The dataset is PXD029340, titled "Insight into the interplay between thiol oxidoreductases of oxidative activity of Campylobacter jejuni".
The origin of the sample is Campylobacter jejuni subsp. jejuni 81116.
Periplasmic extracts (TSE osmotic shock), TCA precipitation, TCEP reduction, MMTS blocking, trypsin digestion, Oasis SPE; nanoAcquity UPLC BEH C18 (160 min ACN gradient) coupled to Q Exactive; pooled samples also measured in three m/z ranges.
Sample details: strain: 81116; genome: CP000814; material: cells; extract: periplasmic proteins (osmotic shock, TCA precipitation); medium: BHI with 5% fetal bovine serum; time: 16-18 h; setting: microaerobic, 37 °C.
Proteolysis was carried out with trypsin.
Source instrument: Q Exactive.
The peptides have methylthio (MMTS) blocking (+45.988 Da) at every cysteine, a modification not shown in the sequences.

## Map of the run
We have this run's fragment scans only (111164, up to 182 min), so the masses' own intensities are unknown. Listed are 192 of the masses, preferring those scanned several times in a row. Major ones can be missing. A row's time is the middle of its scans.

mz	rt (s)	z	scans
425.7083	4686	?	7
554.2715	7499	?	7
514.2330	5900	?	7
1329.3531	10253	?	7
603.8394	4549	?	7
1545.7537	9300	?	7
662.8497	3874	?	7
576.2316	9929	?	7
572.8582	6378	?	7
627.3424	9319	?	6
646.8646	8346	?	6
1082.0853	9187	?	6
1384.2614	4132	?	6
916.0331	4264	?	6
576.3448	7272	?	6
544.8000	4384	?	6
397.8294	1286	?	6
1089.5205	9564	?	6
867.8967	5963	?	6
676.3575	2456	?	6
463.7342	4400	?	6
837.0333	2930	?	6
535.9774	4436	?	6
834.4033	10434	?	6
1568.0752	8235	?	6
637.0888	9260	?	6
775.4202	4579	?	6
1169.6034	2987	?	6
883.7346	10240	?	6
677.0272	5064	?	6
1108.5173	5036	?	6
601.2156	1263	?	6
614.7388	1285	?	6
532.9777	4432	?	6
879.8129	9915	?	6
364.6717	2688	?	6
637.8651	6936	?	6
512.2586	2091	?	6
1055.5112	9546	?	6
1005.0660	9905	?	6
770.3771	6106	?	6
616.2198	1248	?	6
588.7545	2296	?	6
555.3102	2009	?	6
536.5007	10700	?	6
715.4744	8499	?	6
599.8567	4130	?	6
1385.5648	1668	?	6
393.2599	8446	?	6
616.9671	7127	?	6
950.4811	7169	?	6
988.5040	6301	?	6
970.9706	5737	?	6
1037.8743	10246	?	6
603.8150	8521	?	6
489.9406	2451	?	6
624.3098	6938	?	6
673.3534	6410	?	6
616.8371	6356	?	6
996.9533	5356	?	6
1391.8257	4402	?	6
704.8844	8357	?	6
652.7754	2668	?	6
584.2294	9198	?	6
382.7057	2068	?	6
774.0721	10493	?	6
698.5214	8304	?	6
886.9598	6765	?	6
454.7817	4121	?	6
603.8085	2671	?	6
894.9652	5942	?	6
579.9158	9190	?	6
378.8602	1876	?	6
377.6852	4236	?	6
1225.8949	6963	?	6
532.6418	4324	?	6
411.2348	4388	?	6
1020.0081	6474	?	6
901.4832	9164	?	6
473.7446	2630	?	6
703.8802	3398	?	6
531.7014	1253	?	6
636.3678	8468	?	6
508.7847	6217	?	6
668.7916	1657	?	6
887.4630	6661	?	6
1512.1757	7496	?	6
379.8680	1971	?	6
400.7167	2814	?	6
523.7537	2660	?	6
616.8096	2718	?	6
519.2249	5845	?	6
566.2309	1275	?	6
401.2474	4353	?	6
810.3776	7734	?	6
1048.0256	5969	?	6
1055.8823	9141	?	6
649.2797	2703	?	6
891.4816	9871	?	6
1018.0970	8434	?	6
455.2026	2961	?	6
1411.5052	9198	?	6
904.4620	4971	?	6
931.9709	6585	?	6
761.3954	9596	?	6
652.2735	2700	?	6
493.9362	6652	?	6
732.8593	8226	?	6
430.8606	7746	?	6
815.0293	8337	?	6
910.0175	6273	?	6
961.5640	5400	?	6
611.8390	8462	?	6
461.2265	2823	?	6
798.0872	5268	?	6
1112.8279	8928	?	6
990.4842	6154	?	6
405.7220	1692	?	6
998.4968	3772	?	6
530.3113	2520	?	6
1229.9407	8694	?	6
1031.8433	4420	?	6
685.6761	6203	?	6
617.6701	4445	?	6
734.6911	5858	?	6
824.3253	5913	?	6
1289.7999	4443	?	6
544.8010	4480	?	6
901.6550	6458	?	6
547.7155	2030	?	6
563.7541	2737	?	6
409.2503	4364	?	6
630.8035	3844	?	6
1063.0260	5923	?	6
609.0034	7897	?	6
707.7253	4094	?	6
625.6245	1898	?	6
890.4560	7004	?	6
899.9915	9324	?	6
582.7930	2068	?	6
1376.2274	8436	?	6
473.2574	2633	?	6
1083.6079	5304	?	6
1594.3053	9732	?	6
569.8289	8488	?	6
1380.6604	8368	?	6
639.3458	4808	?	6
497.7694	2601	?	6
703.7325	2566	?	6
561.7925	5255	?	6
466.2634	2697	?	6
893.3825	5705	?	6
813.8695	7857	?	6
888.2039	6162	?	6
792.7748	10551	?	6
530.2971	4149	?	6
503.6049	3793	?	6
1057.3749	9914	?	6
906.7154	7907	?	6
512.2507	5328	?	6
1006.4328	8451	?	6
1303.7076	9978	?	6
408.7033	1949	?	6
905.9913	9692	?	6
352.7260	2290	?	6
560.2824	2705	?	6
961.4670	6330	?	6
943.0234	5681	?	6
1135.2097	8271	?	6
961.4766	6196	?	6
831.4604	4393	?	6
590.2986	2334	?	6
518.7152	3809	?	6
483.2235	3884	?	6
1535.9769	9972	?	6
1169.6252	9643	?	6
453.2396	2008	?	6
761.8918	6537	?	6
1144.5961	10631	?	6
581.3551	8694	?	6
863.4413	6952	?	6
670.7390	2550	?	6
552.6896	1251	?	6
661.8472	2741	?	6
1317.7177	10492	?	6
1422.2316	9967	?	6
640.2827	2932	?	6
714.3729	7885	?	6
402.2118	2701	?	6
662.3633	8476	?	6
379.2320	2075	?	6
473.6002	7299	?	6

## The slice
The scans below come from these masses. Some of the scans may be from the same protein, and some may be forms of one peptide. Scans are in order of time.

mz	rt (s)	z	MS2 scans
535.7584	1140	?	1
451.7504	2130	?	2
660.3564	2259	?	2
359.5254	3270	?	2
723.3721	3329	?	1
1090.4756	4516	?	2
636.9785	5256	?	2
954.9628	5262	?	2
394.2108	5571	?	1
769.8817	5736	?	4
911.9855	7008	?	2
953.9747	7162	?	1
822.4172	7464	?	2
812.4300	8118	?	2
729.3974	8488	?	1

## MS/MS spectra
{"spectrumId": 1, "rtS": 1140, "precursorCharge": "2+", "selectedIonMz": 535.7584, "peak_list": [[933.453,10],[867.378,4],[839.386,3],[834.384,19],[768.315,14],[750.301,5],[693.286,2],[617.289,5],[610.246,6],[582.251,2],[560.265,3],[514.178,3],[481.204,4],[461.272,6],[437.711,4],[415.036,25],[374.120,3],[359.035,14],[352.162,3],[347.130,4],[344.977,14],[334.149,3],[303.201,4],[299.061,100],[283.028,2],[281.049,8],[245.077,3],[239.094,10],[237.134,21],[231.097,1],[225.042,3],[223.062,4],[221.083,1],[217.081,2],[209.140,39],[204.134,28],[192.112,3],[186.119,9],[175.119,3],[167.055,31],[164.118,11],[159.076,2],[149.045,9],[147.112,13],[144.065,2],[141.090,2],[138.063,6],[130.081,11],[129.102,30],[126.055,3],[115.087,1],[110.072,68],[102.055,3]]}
Fragment matches:
147.112	y1+
204.134	y2+
303.201	y3+
461.272	y5+
834.384	y8+
933.453	y9+
237.134	b2+
352.162	b3+
481.204	b4+
610.246	b5+
768.315	b7+
867.378	b8+
129.102	y1-H2O+
334.149	b3-H2O+
693.286	b6-H2O+
750.301	b7-H2O+
209.140	a2+
582.251	a5+
839.386	a8+
159.076	internal-TG
217.081	internal-DE-CO
231.097	internal-ET
245.077	internal-DE
374.120	internal-DEE
102.055	imm. E
110.072	imm. H
ID: HVDEETGVGK, confident
Source protein: Iron transporter (CNS02_00070, A0A5T1AY43)

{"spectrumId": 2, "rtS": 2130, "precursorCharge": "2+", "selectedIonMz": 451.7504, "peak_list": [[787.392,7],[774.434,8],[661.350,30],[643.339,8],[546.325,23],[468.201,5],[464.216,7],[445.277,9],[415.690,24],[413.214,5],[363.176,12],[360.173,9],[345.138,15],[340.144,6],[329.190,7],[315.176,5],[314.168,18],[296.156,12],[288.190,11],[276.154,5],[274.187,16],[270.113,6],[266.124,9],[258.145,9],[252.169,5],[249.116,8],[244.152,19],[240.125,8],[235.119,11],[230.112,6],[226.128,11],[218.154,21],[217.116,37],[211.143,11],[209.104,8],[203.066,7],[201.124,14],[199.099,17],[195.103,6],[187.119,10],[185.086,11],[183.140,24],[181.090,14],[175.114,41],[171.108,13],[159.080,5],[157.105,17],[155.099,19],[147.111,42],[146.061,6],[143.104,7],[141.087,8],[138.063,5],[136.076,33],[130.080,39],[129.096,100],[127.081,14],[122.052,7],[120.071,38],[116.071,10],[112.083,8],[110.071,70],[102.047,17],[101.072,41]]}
Fragment matches:
147.111	y1+
445.277	y5+
546.325	y6+
661.350	y7+
774.434	y8+
201.124	y2-NH3+
643.339	y7-H2O+
101.072	a2+
ID: GALDTAGVAK, confident
Source protein: Small ribosomal subunit protein uS12 (rpsL, A8FKR5)

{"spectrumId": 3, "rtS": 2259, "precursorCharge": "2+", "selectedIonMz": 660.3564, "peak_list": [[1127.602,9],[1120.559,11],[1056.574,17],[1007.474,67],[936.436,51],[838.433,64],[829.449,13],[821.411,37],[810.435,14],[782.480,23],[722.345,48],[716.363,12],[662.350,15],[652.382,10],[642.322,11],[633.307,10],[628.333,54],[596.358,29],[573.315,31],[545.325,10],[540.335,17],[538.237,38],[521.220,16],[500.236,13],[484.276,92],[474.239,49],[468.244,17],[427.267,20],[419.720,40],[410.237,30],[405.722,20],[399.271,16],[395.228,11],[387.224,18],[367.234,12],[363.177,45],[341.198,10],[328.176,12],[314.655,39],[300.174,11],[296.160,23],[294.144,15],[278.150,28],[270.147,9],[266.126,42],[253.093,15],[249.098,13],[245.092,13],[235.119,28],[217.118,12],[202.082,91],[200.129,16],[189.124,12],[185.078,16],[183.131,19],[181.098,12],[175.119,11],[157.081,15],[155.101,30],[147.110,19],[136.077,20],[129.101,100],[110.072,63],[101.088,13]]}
Fragment matches:
147.110	y1+
294.144	y2+
538.237	y4+
1120.559	y10+
427.267	b5+
782.480	b8+
129.101	y1-H2O+
521.220	y4-NH3+
716.363	y6-CH4SO+
829.449	y7-CH4SO+
1056.574	y10-CH4SO+
1127.602	y11-CH4SO+
410.237	b5-NH3+
399.271	a5+
ID: KAGAVILEPM[Oxidation]M[Oxidation]K, probable
Source protein: Elongation factor G (fusA, A8FKR7)

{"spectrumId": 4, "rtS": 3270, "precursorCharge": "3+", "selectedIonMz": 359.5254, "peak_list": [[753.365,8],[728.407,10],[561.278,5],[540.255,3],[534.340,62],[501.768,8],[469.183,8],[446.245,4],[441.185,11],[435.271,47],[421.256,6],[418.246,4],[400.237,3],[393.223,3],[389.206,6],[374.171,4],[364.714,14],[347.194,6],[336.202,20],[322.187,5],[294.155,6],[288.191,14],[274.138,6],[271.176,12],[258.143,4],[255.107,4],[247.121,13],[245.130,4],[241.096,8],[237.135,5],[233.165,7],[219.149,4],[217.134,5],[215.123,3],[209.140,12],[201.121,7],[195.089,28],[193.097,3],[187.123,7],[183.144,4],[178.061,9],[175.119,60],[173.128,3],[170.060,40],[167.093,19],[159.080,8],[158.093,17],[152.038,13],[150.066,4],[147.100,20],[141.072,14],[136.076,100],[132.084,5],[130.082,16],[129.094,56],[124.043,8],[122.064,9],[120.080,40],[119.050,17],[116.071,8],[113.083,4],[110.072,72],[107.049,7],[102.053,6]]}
Fragment matches:
175.119	y1+
435.271	y3+
534.340	y4+
336.202	y5++
364.714	y6++
446.245	y7++
271.176	y2-NH3+
418.246	y3-NH3+
158.093	a2+
167.093	internal-GH-CO
195.089	internal-GH
209.140	internal-HV-CO
237.135	internal-HV
294.155	internal-GHV
110.072	imm. H
120.080	imm. F
136.076	imm. Y
ID: GQYGHVFLR, confident
Source protein: Elongation factor G (fusA, A8FKR7)

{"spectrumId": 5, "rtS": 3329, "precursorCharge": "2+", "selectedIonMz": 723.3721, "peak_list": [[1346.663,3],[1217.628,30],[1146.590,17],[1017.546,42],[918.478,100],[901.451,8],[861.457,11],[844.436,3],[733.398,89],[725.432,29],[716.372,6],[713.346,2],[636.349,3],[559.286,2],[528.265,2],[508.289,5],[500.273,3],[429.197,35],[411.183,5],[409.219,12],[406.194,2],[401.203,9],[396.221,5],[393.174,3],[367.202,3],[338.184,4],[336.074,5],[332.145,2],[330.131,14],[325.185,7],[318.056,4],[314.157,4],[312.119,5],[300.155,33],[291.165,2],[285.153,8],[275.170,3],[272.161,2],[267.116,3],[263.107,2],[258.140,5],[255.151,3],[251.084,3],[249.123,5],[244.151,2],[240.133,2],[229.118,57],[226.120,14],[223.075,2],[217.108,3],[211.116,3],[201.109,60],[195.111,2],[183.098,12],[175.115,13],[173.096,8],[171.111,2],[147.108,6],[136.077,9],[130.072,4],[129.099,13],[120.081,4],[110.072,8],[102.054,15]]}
Fragment matches:
338.184	y2+
409.219	y3+
508.289	y4+
636.349	y5+
733.398	y6+
367.202	y6++
861.457	y7+
918.478	y8+
1017.546	y9+
1146.590	y10+
1217.628	y11+
1346.663	y12+
229.118	b2+
300.155	b3+
429.197	b4+
528.265	b5+
713.346	b7+
716.372	y6-NH3+
844.436	y7-NH3+
901.451	y8-NH3+
411.183	b4-H2O+
272.161	a3+
401.203	a4+
500.273	a5+
171.111	internal-VA
226.120	internal-QP
285.153	internal-VGQ
312.119	internal-EAE-H2O
325.185	internal-PQV
330.131	internal-EAE
396.221	internal-PQVA
559.286	internal-PQVAY
102.054	imm. E
136.077	imm. Y
ID: VEAEVGQPQVAYR, confident
Source protein: Elongation factor G (fusA, A8FKR7)

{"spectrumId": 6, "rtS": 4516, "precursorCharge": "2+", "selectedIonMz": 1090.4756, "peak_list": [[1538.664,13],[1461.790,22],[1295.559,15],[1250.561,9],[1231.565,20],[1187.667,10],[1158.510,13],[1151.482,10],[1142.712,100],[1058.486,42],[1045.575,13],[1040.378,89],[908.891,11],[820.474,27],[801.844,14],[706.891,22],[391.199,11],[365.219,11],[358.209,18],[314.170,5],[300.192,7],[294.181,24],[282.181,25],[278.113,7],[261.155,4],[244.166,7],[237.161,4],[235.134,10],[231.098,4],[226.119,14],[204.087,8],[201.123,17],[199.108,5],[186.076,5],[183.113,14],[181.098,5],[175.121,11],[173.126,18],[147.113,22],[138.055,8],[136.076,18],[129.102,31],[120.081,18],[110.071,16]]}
Fragment matches:
147.113	y1+
294.181	y2+
365.219	y3+
1158.510	y10+
1295.559	y11+
801.844	y14++
201.123	b2+
300.192	b3+
1151.482	b10+
1250.561	b11+
129.102	y1-H2O+
1231.565	y11-CH4SO+
183.113	b2-H2O+
282.181	b3-H2O+
173.126	a2+
1058.486	precursor-CH4SO++
110.071	imm. H
120.081	imm. F
136.076	imm. Y
ID: VTVYDGSYHEVDSSEM[Oxidation]AFK, confident
Source protein: Elongation factor G (fusA, A8FKR7)

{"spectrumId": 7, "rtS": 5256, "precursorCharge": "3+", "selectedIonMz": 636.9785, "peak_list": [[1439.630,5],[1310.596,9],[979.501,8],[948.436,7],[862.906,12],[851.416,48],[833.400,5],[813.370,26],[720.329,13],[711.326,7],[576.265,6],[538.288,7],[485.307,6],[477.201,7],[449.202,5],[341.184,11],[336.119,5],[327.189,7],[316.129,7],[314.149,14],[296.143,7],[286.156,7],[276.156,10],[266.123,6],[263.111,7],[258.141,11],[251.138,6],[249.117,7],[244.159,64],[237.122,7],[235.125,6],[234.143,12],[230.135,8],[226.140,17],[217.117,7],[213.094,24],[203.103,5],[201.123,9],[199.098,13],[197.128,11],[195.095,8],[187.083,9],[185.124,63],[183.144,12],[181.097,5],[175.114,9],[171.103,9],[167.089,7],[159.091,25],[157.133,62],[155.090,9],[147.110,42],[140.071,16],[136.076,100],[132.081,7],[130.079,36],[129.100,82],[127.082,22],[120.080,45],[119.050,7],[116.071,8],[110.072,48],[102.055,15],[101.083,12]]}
Fragment matches:
147.110	y1+
276.156	y2+
538.288	y4+
851.416	y7+
979.501	y8+
1310.596	y11+
1439.630	y12+
720.329	y12++
813.370	y13++
862.906	y14++
258.141	y2-H2O+
833.400	y7-H2O+
711.326	y12-H2O++
157.133	a2+
477.201	internal-PTDY
576.265	internal-PTDYV
102.055	imm. E
136.076	imm. Y
159.091	imm. W
ID: ALVWEDDTKPTDYVEK, confident
Source protein: Elongation factor G (fusA, A8FKR7)

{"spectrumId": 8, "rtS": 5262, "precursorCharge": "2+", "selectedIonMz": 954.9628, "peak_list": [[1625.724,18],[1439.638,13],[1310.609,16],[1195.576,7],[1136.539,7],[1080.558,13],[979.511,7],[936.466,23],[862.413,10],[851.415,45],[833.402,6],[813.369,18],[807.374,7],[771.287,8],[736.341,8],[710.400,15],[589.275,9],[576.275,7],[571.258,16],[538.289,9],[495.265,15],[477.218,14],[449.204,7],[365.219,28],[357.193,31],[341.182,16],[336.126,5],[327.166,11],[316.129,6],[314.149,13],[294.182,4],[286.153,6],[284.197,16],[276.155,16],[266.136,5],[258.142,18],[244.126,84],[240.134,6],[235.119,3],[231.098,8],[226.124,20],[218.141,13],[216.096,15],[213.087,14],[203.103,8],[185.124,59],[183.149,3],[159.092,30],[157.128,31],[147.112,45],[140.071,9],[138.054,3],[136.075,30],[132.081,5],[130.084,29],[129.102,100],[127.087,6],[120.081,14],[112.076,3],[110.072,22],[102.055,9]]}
Same neutral mass as scan 7, in a different charge state and at about the same time. Recurring here: that scan's y1+, y2+, y4+, y7+, y8+, y11+ and y13++.
Fragment matches:
147.112	y1+
276.155	y2+
538.289	y4+
851.415	y7+
979.511	y8+
1080.558	y9+
1195.576	y10+
1310.609	y11+
1625.724	y13+
813.369	y13++
284.197	b3+
129.102	y1-H2O+
130.084	y1-NH3+
258.142	y2-H2O+
833.402	y7-H2O+
102.055	imm. E
136.075	imm. Y
159.092	imm. W
ID: ALVWEDDTKPTDYVEK, confident
Source protein: Elongation factor G (fusA, A8FKR7)

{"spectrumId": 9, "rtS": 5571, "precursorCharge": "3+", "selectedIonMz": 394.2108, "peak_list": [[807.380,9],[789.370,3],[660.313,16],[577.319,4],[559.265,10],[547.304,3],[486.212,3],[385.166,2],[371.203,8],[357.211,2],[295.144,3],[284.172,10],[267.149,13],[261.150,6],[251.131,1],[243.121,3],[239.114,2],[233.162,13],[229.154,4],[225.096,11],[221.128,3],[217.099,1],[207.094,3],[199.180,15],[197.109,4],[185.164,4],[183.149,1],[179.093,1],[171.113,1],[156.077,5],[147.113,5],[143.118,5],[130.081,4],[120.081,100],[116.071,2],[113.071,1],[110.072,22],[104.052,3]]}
Fragment matches:
147.113	y1+
284.172	y2+
371.203	y3+
559.265	y5+
660.313	y6+
807.380	y7+
267.149	y2-NH3+
789.370	y7-H2O+
199.180	a2+
295.144	internal-FF
104.052	imm. M
110.072	imm. H
120.081	imm. F
ID: ILFFTGMSHK, probable
Source protein: Elongation factor G (fusA, A8FKR7)

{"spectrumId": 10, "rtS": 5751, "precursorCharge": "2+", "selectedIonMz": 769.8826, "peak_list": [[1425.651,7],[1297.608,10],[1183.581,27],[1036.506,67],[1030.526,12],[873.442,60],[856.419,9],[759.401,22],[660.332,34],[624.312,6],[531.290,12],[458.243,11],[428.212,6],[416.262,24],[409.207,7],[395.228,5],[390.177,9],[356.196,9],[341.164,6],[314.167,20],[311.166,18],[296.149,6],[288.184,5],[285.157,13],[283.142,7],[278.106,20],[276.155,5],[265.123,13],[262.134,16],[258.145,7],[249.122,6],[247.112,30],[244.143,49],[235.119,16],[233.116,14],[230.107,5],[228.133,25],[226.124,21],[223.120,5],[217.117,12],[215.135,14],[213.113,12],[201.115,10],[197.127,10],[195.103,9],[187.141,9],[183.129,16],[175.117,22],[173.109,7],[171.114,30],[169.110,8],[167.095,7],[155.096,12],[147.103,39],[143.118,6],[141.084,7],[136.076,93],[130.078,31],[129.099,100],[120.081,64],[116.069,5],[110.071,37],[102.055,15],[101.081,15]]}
Fragment matches:
175.117	y1+
416.262	y3+
531.290	y4+
660.332	y5+
759.401	y6+
873.442	y7+
1036.506	y8+
1183.581	y9+
1297.608	y10+
171.114	b2+
356.196	b4+
856.419	y7-NH3+
428.212	y7-H2O++
143.118	a2+
390.177	internal-GANF
102.055	imm. E
120.081	imm. F
136.076	imm. Y
ID: IGANFYNVEDQIR, confident
Source protein: Elongation factor G (fusA, A8FKR7)

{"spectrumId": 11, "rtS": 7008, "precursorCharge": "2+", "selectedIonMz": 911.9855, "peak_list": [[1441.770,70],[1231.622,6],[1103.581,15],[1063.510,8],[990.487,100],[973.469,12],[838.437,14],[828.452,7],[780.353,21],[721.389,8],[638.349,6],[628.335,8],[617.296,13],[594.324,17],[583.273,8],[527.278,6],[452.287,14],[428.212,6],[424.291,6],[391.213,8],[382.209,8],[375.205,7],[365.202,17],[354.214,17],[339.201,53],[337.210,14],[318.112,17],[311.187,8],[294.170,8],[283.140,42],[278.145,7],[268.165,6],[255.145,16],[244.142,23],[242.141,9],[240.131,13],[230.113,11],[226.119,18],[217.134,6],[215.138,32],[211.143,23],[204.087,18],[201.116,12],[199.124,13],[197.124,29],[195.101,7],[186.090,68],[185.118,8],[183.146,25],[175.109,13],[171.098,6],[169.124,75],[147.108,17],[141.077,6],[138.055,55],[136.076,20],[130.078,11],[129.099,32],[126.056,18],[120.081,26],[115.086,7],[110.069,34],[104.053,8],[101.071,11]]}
Fragment matches:
780.353	y7+
990.487	y9+
1103.581	y10+
1231.622	y11+
1441.770	y13+
721.389	y13++
186.090	b2+
283.140	b3+
382.209	b4+
973.469	y9-NH3+
255.145	a3+
354.214	a4+
268.165	internal-PIG
339.201	internal-PLQ
452.287	internal-PLQI
583.273	internal-PIGAED
101.071	imm. Q
120.081	imm. F
ID: ANPVPLQIPIGAEDNFK, probable
Source protein: Elongation factor G (fusA, A8FKR7)

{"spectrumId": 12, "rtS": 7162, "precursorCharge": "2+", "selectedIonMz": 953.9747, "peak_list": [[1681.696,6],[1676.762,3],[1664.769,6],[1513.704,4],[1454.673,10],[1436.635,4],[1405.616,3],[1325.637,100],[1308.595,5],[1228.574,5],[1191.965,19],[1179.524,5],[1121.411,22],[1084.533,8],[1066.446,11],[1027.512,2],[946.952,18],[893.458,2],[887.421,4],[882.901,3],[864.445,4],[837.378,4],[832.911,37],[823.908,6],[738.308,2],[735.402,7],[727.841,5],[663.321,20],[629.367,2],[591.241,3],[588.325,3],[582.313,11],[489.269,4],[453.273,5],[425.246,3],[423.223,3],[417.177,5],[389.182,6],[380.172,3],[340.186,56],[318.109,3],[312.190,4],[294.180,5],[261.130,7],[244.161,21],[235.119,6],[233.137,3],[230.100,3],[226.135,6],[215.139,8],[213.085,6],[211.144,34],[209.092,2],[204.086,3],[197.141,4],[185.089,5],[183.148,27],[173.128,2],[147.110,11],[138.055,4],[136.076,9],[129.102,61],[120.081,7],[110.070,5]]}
Fragment matches:
147.110	y1+
489.269	y4+
588.325	y5+
735.402	y6+
864.445	y7+
1027.512	y8+
1084.533	y9+
1228.574	y11+
1325.637	y12+
663.321	y12++
1454.673	y13+
727.841	y13++
832.911	y15++
340.186	b3+
453.273	b4+
582.313	b5+
129.102	y1-H2O+
1308.595	y12-NH3+
823.908	y15-H2O++
215.139	a2+
312.190	a3+
183.148	internal-PL-CO
211.144	internal-PL
591.241	internal-PGSGYE
120.081	imm. F
136.076	imm. Y
ID: LEPLEPGSGYEFVNDIK, confident
Source protein: Elongation factor G (fusA, A8FKR7)

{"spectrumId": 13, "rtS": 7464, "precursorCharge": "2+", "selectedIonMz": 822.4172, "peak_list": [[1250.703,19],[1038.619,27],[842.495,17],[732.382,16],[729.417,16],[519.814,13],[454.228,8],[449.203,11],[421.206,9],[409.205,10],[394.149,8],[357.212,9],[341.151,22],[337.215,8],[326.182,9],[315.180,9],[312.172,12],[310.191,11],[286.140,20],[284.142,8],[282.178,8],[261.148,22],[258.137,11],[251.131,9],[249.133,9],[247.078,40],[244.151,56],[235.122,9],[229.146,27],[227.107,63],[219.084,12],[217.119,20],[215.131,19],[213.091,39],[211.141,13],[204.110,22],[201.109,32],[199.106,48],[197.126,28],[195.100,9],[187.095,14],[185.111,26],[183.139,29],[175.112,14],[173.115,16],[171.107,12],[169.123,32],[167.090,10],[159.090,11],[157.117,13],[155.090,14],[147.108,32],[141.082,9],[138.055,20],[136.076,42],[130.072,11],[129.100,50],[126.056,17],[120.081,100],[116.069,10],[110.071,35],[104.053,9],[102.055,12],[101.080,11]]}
Fragment matches:
729.417	y7+
842.495	y8+
1038.619	y10+
519.814	y10++
1250.703	y12+
247.078	b2+
394.149	b3+
102.055	imm. E
104.053	imm. M
120.081	imm. F
ID: MDFPDPVISVAVEPK, possible
Source protein: Elongation factor G (fusA, A8FKR7), if the peptide is right

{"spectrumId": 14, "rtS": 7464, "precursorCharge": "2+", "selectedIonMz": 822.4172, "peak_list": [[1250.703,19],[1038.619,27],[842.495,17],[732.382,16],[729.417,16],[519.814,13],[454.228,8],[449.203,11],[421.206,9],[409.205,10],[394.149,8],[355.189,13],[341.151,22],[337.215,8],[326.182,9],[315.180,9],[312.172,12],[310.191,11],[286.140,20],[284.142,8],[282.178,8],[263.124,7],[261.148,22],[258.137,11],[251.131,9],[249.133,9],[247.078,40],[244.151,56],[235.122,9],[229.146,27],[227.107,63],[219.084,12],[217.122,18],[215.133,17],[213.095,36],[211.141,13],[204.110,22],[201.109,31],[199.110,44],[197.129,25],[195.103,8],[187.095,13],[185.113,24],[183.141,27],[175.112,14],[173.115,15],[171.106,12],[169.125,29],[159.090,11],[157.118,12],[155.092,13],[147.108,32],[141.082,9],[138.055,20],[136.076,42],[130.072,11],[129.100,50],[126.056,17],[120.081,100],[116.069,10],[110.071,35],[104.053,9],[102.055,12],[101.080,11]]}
Fragment matches:
729.417	y7+
842.495	y8+
1038.619	y10+
519.814	y10++
1250.703	y12+
247.078	b2+
394.149	b3+
219.084	a2+
102.055	imm. E
104.053	imm. M
120.081	imm. F
ID: MDFPDPVISVAVEPK, possible
Source protein: Elongation factor G (fusA, A8FKR7), if the peptide is right

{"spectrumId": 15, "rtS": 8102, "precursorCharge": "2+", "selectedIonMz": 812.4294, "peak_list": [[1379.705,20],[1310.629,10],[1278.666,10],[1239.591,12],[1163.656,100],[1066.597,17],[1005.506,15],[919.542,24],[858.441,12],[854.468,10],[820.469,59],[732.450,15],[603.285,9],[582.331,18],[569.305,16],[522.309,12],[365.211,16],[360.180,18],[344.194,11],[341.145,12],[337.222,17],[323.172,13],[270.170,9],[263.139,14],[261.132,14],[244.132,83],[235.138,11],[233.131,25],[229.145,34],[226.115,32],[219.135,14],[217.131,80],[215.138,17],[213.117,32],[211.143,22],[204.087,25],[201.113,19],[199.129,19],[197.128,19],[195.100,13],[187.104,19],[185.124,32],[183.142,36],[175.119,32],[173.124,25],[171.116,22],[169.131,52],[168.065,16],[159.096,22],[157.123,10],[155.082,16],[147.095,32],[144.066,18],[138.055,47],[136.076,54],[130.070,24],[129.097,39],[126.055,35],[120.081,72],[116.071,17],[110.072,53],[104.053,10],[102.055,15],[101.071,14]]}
Fragment matches:
175.119	y1+
522.309	y4+
820.469	y7+
919.542	y8+
1066.597	y9+
1163.656	y10+
582.331	y10++
1278.666	y11+
1379.705	y12+
344.194	internal-PFV
101.071	imm. Q
104.053	imm. M
120.081	imm. F
ID: IMTDPFVGQLTFVR, confident
Source protein: Elongation factor G (fusA, A8FKR7)

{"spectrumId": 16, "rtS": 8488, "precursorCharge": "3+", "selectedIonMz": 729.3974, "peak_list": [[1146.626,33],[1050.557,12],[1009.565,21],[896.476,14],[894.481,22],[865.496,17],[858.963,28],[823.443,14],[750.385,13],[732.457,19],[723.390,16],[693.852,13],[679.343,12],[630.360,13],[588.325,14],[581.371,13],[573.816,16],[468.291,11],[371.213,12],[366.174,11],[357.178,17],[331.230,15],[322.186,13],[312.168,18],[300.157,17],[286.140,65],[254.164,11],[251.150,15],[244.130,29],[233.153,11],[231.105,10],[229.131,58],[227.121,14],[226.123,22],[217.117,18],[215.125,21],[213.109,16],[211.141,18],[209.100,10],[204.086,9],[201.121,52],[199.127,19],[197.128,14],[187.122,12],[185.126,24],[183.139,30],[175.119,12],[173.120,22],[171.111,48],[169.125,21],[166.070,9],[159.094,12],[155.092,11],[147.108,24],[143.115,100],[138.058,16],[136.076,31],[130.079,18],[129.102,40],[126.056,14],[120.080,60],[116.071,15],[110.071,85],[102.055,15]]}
Fragment matches:
331.230	y3+
468.291	y4+
581.371	y5+
896.476	y8+
1009.565	y9+
1146.626	y10+
573.816	y10++
630.360	y11++
723.390	y13++
823.443	y15++
858.963	y16++
894.481	y17++
171.111	b2+
286.140	b3+
129.102	y1-H2O+
143.115	a2+
322.186	internal-IHA
366.174	internal-DIH
102.055	imm. E
110.071	imm. H
ID: GIDLAASLADIHLEADIHALK, confident
Source protein: Iron transporter (CNS02_00070, A0A5T1AY43)

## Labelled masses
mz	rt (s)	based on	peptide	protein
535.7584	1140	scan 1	HVDEETGVGK	Iron transporter (A0A5T1AY43)
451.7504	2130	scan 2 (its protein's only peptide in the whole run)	GALDTAGVAK	rpsL (rests on one peptide)
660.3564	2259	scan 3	KAGAVILEPM[Oxidation]M[Oxidation]K	fusA
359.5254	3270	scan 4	GQYGHVFLR	fusA
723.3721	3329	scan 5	VEAEVGQPQVAYR	fusA
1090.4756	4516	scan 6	VTVYDGSYHEVDSSEM[Oxidation]AFK	fusA
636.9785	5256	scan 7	ALVWEDDTKPTDYVEK	fusA
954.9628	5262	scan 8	ALVWEDDTKPTDYVEK	fusA
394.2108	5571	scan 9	ILFFTGMSHK	fusA
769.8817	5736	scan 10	IGANFYNVEDQIR	fusA
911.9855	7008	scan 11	ANPVPLQIPIGAEDNFK	fusA
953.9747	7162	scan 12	LEPLEPGSGYEFVNDIK	fusA
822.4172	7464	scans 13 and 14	MDFPDPVISVAVEPK (only a guess)	fusA, if the peptide is right
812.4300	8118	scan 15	IMTDPFVGQLTFVR	fusA
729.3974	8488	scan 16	GIDLAASLADIHLEADIHALK	Iron transporter (A0A5T1AY43)

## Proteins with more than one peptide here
- Scans 1 and 16: 2 peptides of Iron transporter (CNS02_00070, A0A5T1AY43). These scans cover residues 51-71 and 152-161 of its 179 residues.
- Scans 3, 4, 5, 6, 7, 8, 9, 10, 11, 12 and 15: 10 peptides of Elongation factor G (fusA, A8FKR7). These scans cover residues 30-39, 140-152, 157-173, 183-198, 315-328, 470-482, 503-528, 563-581 and 594-605 of its 691 residues. Scans 13 and 14 may belong here too.